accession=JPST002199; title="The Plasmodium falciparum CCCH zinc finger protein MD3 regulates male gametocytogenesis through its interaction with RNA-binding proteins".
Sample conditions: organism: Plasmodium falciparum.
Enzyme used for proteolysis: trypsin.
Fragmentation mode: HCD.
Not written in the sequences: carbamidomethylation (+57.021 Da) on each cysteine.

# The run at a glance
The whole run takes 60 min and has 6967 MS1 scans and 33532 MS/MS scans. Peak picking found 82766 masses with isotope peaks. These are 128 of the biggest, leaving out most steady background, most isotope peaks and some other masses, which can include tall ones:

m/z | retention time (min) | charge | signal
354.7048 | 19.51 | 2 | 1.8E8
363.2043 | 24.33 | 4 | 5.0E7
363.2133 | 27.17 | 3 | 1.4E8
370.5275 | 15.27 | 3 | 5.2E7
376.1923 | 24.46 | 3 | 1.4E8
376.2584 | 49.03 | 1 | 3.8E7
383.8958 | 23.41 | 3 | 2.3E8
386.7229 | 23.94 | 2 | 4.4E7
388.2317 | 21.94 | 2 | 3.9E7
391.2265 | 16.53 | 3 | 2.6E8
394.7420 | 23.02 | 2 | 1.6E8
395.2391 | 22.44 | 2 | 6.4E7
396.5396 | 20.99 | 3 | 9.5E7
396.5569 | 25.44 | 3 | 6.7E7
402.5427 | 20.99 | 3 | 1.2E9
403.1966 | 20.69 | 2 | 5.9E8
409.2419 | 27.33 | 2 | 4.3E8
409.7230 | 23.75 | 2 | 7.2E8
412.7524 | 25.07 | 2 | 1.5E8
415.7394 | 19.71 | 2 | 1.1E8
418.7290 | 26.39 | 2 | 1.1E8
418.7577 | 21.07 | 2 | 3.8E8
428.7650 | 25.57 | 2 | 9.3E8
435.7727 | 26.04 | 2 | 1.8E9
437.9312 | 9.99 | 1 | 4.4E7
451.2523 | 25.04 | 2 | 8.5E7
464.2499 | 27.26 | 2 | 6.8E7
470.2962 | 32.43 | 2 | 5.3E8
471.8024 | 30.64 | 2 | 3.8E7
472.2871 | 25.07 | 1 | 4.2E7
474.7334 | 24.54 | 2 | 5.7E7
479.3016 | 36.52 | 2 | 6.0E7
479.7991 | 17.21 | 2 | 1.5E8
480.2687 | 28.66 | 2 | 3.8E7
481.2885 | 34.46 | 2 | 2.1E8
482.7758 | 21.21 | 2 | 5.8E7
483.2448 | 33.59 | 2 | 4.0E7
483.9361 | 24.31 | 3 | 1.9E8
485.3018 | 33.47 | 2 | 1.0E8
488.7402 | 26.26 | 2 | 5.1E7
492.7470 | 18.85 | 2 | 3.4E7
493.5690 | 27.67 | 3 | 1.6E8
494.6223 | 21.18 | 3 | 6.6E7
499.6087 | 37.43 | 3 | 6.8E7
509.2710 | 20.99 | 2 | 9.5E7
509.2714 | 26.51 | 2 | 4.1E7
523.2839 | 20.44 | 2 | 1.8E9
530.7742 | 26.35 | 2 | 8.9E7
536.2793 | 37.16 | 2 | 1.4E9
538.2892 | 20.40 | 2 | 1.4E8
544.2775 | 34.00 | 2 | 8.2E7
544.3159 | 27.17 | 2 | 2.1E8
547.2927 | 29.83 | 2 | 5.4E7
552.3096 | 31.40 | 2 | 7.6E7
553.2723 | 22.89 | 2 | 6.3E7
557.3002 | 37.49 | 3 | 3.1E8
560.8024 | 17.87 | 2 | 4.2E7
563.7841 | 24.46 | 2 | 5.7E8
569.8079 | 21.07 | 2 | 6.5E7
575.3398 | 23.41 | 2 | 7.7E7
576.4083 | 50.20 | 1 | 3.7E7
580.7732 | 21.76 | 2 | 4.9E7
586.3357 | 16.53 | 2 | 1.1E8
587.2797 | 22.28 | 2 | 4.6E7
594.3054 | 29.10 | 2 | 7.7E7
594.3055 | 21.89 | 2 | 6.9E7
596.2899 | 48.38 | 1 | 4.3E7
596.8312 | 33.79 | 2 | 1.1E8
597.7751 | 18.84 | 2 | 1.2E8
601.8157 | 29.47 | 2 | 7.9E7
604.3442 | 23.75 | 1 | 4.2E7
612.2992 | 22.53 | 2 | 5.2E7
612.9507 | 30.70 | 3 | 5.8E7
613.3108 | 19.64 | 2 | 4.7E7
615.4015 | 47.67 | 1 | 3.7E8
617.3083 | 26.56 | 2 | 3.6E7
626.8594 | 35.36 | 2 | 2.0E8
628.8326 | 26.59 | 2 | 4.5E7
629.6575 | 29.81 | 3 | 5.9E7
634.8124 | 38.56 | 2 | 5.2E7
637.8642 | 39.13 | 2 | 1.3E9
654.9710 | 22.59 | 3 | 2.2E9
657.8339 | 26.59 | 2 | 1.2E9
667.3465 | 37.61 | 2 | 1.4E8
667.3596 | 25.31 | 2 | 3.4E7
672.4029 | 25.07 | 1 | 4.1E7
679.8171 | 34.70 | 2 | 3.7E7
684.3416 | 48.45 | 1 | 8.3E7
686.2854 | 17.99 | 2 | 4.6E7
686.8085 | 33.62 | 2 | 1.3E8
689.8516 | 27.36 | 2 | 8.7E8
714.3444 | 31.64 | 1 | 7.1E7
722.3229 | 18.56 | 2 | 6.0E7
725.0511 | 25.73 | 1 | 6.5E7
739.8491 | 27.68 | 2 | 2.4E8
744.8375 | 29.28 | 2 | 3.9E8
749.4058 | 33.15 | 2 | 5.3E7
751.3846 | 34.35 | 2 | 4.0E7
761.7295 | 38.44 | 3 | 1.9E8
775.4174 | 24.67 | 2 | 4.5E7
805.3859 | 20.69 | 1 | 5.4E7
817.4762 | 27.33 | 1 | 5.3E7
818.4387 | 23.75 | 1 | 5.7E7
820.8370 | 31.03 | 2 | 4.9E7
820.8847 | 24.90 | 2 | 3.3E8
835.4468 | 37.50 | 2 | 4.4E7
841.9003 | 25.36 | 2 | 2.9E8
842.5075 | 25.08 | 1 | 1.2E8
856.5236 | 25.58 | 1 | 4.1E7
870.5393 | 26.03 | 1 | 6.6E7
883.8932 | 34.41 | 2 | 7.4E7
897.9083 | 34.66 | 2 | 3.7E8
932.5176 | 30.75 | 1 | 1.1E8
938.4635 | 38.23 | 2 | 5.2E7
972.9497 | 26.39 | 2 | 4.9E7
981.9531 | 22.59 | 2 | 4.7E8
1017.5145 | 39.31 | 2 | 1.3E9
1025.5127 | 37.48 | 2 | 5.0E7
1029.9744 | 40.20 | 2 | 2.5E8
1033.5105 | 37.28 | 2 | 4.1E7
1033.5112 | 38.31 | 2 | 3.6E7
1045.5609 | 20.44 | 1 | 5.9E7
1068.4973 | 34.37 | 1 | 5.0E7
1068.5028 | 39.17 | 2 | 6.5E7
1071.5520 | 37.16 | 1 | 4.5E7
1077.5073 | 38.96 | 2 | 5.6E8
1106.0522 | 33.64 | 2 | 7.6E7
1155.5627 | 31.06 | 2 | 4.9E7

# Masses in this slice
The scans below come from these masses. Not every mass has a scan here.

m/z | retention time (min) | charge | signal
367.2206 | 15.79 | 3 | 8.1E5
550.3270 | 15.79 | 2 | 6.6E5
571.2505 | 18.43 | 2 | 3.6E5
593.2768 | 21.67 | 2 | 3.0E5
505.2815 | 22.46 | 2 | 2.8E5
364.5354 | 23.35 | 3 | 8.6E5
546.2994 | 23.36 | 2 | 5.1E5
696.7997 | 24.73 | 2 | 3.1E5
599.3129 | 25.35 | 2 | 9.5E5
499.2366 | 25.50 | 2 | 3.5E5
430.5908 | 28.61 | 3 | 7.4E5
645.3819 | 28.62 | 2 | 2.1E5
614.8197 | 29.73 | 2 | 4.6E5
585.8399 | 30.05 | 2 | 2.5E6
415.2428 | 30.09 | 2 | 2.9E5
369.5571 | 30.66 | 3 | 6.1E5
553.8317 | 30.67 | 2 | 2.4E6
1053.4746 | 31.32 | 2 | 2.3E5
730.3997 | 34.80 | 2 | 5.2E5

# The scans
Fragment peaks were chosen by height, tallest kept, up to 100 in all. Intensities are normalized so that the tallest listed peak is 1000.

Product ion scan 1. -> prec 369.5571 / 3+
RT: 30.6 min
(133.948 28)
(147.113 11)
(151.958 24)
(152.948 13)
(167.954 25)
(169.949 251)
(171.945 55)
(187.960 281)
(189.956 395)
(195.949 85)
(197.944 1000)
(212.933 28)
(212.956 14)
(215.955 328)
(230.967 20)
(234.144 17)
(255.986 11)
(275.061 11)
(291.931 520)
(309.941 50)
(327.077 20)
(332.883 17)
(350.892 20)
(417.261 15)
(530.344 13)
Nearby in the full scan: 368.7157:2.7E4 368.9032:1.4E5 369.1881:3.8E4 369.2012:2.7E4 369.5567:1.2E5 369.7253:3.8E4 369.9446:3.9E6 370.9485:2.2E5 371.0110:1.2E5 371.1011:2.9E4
Annotated peaks:
- 147.113: y1
- 234.144: y2
- 417.261: b3
- 530.344: b4
Rank 1: FRLILTESK
Estimated probability: 0.90

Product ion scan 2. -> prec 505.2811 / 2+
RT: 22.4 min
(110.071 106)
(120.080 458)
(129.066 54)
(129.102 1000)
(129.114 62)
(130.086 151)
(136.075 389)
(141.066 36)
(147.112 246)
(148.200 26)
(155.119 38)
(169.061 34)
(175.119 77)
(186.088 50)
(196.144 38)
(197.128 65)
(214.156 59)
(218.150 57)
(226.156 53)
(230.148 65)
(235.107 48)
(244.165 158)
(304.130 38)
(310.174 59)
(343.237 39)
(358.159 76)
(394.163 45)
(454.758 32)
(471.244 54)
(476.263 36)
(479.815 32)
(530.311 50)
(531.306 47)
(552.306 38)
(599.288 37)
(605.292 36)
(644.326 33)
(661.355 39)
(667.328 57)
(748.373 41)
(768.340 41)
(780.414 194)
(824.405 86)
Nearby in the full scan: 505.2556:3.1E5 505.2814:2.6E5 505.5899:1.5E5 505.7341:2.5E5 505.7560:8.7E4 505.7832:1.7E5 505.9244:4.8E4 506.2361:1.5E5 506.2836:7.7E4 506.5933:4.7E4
Annotated peaks:
- 147.112: y1
- 310.174: y2
- 552.306: y4
- 667.328: y5
- 780.414: y6
- 454.758: y7++
- 230.148: b2
- 343.237: b3
- 129.102: y1-H2O
- 130.086: y1-NH3
- 358.159: internal-LDE
- 471.244: internal-LDEL
- 136.075: imm Y
Rank 1: TKLDELYK
Estimated probability: 0.99

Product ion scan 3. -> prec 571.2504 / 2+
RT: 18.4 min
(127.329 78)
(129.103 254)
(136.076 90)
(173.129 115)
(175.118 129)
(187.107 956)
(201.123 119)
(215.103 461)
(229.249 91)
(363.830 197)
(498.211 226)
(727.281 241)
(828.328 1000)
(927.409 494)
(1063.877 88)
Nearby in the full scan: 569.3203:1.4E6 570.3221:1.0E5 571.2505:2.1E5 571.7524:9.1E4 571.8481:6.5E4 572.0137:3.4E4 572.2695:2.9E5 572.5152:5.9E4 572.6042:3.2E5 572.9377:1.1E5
Annotated peaks:
- 175.118: y1
- 498.211: y3
- 727.281: y5
- 828.328: y6
- 927.409: y7
- 215.103: b2
- 187.107: a2
- 173.129: internal-VT-CO
- 201.123: internal-VT
- 136.076: imm Y
Rank 1: DVVTNDCYR
Estimated probability: 0.99

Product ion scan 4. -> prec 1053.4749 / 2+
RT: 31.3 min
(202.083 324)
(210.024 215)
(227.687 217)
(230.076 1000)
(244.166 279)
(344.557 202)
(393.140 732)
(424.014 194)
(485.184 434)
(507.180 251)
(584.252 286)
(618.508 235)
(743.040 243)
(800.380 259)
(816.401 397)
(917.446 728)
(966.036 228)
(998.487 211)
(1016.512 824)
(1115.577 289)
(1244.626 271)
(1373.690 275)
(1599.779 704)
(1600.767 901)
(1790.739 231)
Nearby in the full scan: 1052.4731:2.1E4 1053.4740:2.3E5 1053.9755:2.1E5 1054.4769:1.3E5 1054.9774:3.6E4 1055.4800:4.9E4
Annotated peaks:
- 244.166: y2
- 816.401: y7
- 917.446: y8
- 1016.512: y9
- 1115.577: y10
- 1244.626: y11
- 1373.690: y12
- 1599.779: y14
- 800.380: y14++
- 230.076: b2
- 393.140: b3
- 507.180: b4
- 998.487: y9-H2O
- 202.083: a2
- 485.184: internal-PEEE
- 584.252: internal-PEEEV
Rank 1: NDYNPEEEVVTGNWNTPK
Estimated probability: 0.99

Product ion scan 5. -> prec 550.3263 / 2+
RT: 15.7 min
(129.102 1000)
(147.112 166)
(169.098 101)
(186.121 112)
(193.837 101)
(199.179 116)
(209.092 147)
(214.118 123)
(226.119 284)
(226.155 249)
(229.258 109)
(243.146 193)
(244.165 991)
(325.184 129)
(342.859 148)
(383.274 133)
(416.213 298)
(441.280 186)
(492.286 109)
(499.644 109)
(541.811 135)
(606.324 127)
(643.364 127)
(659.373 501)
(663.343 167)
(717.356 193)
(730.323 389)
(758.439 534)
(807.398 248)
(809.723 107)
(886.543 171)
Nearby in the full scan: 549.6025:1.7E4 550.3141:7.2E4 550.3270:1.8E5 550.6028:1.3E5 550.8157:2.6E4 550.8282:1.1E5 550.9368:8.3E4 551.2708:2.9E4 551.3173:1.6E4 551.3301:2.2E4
Annotated peaks:
- 147.112: y1
- 244.165: y2
- 659.373: y6
- 758.439: y7
- 214.118: b2
- 441.280: b4
- 129.102: y1-H2O
- 226.155: y2-H2O
- 325.184: b3-NH3
- 186.121: a2
- 541.811: prec-NH3++
- 243.146: internal-NK
- 416.213: internal-VTTN
Rank 1: VNKVTTNVPK
Estimated probability: 0.99

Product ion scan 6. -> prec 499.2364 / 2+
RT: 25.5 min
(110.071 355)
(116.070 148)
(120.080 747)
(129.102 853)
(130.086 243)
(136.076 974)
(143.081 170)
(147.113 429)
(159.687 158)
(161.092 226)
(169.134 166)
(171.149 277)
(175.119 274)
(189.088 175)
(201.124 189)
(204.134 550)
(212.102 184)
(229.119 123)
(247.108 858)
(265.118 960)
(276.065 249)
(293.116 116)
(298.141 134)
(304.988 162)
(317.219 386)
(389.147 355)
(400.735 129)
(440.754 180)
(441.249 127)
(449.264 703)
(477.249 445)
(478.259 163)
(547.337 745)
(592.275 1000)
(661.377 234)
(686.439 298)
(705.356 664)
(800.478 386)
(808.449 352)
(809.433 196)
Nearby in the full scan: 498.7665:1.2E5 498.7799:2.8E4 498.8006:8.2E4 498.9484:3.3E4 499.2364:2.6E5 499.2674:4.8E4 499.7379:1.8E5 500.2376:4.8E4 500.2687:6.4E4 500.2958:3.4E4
Annotated peaks:
- 147.113: y1
- 204.134: y2
- 317.219: y3
- 477.249: y4
- 592.275: y5
- 705.356: y6
- 293.116: b2
- 129.102: y1-H2O
- 130.086: y1-NH3
- 265.118: a2
- 389.147: internal-LDC
- 136.076: imm Y
Rank 1: EYLDCLGK
Estimated probability: 0.65
Competing matches: EYLDCIGK (confidence 0.30)
The I/L forms fit the peaks equally well.

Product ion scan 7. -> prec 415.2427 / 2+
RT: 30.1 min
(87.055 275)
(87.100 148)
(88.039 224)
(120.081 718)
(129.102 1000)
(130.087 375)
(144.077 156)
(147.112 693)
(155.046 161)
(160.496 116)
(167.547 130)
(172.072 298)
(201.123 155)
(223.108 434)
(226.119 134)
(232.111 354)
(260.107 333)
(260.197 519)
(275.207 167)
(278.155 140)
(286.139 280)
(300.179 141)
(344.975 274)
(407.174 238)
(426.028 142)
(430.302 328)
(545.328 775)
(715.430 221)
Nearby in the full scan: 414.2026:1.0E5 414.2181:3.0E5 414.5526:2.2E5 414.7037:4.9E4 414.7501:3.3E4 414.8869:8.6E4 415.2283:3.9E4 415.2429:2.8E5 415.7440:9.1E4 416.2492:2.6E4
Annotated peaks:
- 147.112: y1
- 260.197: y2
- 430.302: y4
- 545.328: y5
- 715.430: y7
- 172.072: b2
- 129.102: y1-H2O
- 130.087: y1-NH3
- 155.046: b2-NH3
- 87.055: a1
- 144.077: a2
- 286.139: internal-GID
- 88.039: imm D
Rank 1: NGIDGLLK
Estimated probability: 0.99

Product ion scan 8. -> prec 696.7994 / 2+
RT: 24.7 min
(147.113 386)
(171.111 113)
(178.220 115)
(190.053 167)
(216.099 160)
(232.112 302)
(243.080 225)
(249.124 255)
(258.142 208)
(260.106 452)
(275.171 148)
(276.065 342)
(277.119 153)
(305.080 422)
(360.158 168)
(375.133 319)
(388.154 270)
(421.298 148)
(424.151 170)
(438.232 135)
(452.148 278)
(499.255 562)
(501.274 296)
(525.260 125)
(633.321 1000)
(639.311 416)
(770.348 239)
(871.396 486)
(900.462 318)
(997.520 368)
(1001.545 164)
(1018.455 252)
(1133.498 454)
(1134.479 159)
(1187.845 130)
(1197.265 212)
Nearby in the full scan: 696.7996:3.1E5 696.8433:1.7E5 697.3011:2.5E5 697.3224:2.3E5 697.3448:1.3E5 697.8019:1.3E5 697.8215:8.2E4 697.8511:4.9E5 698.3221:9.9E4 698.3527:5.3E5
Annotated peaks:
- 147.113: y1
- 275.171: y2
- 438.232: y3
- 525.260: y4
- 639.311: y5
- 770.348: y6
- 871.396: y7
- 1018.455: y8
- 1133.498: y9
- 260.106: b2
- 375.133: b3
- 258.142: y2-NH3
- 232.112: a2
Rank 1: VCDFTMNSYQK
Estimated probability: 0.99

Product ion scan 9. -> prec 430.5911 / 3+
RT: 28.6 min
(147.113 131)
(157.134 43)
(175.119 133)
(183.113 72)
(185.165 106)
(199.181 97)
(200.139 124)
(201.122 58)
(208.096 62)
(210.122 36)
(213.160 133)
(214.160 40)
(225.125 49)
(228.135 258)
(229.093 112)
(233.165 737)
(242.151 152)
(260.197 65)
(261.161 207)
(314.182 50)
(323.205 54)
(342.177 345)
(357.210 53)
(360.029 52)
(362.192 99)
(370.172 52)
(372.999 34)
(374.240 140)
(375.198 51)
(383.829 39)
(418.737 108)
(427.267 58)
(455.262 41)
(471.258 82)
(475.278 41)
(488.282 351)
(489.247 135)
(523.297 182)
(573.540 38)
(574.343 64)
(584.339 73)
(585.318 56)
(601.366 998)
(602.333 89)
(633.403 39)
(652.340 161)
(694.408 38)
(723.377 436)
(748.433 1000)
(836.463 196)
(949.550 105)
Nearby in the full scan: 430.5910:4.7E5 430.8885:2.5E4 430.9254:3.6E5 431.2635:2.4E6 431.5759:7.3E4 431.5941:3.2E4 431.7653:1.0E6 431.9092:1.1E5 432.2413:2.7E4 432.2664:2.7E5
Annotated peaks:
- 175.119: y1
- 523.297: y4
- 652.340: y5
- 723.377: y6
- 362.192: y6++
- 836.463: y7
- 418.737: y7++
- 949.550: y8
- 475.278: y8++
- 242.151: b2
- 225.125: b2-NH3
- 323.205: b3-H2O
Rank 1: LQVLIAEGYKR
Estimated probability: 0.99

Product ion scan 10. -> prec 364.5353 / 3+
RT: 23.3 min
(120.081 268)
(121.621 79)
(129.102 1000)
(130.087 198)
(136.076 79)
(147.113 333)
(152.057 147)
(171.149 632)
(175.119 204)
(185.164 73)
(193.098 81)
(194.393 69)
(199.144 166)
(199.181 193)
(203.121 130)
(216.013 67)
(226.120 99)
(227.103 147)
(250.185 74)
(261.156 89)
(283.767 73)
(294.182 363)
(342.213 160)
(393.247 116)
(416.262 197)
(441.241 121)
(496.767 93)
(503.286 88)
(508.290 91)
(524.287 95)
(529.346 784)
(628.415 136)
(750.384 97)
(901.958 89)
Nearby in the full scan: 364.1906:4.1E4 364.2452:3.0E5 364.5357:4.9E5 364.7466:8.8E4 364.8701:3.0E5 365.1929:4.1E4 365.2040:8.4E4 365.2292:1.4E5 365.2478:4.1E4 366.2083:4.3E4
Annotated peaks:
- 147.113: y1
- 294.182: y2
- 393.247: y3
- 524.287: y4
- 750.384: y6
- 496.767: y8++
- 342.213: b3
- 129.102: y1-H2O
- 130.087: y1-NH3
- 120.081: imm F
Rank 1: VKNPEMVFK
Estimated probability: 0.99

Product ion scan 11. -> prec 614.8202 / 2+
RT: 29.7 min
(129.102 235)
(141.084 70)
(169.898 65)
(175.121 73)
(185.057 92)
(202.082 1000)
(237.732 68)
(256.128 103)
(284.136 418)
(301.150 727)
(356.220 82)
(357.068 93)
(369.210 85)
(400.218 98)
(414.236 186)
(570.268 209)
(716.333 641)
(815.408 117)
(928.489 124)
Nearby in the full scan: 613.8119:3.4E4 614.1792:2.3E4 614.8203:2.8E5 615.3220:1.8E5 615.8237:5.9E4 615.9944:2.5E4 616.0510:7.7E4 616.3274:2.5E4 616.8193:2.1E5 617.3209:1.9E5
Annotated peaks:
- 284.136: y2
- 716.333: y6
- 815.408: y7
- 928.489: y8
- 202.082: b2
- 301.150: b3
- 414.236: b4
- 185.057: b2-NH3
- 570.268: internal-PSTFH
Rank 1: SNVLVPSTFHQ
Estimated probability: 0.99

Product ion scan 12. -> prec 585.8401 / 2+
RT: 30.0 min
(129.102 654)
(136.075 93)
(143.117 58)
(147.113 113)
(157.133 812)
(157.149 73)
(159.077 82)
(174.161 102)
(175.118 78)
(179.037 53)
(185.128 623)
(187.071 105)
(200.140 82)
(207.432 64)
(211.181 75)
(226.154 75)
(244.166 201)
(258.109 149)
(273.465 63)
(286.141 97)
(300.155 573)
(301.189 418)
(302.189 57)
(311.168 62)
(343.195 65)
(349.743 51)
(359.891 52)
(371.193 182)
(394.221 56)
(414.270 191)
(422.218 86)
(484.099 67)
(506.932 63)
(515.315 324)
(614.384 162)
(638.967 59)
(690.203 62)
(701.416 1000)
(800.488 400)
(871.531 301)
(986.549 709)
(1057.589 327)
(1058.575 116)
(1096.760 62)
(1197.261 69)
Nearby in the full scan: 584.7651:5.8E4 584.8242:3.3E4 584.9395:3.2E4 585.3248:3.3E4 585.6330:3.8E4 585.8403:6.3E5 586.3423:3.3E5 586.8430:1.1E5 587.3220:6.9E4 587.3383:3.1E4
Annotated peaks:
- 147.113: y1
- 244.166: y2
- 301.189: y3
- 414.270: y4
- 515.315: y5
- 614.384: y6
- 701.416: y7
- 800.488: y8
- 871.531: y9
- 986.549: y10
- 1057.589: y11
- 185.128: b2
- 300.155: b3
- 371.193: b4
- 129.102: y1-H2O
- 226.154: y2-H2O
- 157.133: a2
- 343.195: a4
- 159.077: internal-AD-CO
- 187.071: internal-AD
- 258.109: internal-ADA
- 286.141: internal-DAV
Rank 1: LADAVSVTLGPK
Estimated probability: 0.99

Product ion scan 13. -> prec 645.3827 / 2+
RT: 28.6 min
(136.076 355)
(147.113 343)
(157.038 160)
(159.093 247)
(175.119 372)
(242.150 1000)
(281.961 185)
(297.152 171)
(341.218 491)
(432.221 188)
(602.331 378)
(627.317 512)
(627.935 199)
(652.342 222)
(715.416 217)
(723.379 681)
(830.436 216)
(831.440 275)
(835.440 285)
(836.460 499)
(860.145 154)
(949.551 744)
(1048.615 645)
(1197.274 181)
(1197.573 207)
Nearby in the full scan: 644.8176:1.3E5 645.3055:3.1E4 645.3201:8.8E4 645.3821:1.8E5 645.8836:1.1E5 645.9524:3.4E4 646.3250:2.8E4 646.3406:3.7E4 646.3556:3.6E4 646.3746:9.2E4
The same neutral mass as scan 9, at another charge and at about the same time. Shared peaks include scan 9's b2, y1, y5, y6, y7 and y8.
Annotated peaks:
- 175.119: y1
- 652.342: y5
- 723.379: y6
- 836.460: y7
- 949.551: y8
- 1048.615: y9
- 242.150: b2
- 341.218: b3
- 136.076: imm Y
Rank 1: LQVLIAEGYKR
Estimated probability: 0.99

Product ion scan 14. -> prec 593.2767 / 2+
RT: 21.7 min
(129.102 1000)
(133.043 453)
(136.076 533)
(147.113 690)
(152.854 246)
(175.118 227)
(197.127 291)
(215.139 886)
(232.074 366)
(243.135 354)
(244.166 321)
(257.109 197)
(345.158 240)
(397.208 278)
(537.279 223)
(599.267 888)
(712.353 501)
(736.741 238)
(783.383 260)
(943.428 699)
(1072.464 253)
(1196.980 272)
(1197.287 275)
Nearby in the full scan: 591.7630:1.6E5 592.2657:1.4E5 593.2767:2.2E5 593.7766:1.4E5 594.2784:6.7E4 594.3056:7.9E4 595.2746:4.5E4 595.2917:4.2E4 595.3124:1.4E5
Annotated peaks:
- 147.113: y1
- 397.208: y3
- 599.267: y5
- 712.353: y6
- 783.383: y7
- 943.428: y8
- 1072.464: y9
- 243.135: b2
- 129.102: y1-H2O
- 215.139: a2
- 232.074: internal-CA
- 345.158: internal-CAI
- 133.043: imm C(cam)
- 136.076: imm Y
Rank 1: IECAISDSYK
Estimated probability: 0.99

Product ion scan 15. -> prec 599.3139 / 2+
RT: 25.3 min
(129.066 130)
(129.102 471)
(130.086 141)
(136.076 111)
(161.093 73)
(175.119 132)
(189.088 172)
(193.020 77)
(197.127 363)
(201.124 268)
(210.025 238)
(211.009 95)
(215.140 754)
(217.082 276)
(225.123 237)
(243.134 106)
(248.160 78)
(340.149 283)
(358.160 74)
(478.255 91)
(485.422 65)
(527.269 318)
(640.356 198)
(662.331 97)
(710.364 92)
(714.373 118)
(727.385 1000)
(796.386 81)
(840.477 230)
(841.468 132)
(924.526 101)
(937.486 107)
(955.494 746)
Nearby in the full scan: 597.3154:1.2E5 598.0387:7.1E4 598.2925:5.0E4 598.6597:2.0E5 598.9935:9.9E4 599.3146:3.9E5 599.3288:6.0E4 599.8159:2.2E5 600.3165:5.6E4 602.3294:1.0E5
Annotated peaks:
- 175.119: y1
- 527.269: y4
- 640.356: y5
- 727.385: y6
- 840.477: y7
- 955.494: y8
- 478.255: y8++
- 243.134: b2
- 358.160: b3
- 710.364: y6-NH3
- 937.486: y8-H2O
- 225.123: b2-H2O
- 340.149: b3-H2O
- 215.140: a2
- 201.124: internal-IS
Rank 1: EIDISLNHTR
Estimated probability: 0.99

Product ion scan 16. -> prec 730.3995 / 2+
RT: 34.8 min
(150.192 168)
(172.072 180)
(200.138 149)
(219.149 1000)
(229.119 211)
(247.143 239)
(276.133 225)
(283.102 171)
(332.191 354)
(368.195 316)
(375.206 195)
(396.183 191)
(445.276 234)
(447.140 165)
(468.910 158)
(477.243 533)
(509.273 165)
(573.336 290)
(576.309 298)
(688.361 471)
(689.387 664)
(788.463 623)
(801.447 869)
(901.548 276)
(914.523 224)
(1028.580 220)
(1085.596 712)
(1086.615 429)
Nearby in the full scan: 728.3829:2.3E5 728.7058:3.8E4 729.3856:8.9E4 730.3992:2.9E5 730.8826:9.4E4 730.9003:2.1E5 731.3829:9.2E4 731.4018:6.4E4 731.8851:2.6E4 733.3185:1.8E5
Annotated peaks:
- 332.191: y3
- 445.276: y4
- 573.336: y5
- 688.361: y6
- 801.447: y7
- 914.523: y8
- 1028.580: y9
- 1085.596: y10
- 247.143: b2
- 375.206: b3
- 200.138: y2-H2O
- 219.149: a2
- 172.072: internal-GN
- 229.119: internal-LD
- 276.133: internal-FQ
Rank 1: VFQGNILDQINAK
Estimated probability: 0.99
Likely co-fragmented peptide: SDIDEIVLVGGSTR (2+, m/z 730.88): y5 477.243, y6 576.309, y8 788.463, y9 901.548

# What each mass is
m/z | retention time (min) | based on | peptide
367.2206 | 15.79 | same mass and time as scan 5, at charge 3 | VNKVTTNVPK
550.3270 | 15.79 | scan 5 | VNKVTTNVPK
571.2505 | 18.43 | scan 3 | DVVTNDCYR
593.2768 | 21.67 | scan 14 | IECAISDSYK
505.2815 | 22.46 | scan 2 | TKLDELYK
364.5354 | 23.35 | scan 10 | VKNPEMVFK
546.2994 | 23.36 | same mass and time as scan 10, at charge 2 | VKNPEMVFK
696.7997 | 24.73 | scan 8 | VCDFTMNSYQK
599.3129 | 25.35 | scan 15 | EIDISLNHTR
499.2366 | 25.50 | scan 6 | EYLDCLGK (I or L uncertain)
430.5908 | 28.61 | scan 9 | LQVLIAEGYKR
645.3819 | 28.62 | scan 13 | LQVLIAEGYKR
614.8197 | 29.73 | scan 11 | SNVLVPSTFHQ
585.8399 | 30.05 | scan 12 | LADAVSVTLGPK
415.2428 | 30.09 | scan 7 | NGIDGLLK
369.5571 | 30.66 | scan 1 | FRLILTESK
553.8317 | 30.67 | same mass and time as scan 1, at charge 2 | FRLILTESK
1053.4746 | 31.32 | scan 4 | NDYNPEEEVVTGNWNTPK
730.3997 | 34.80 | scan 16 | VFQGNILDQINAK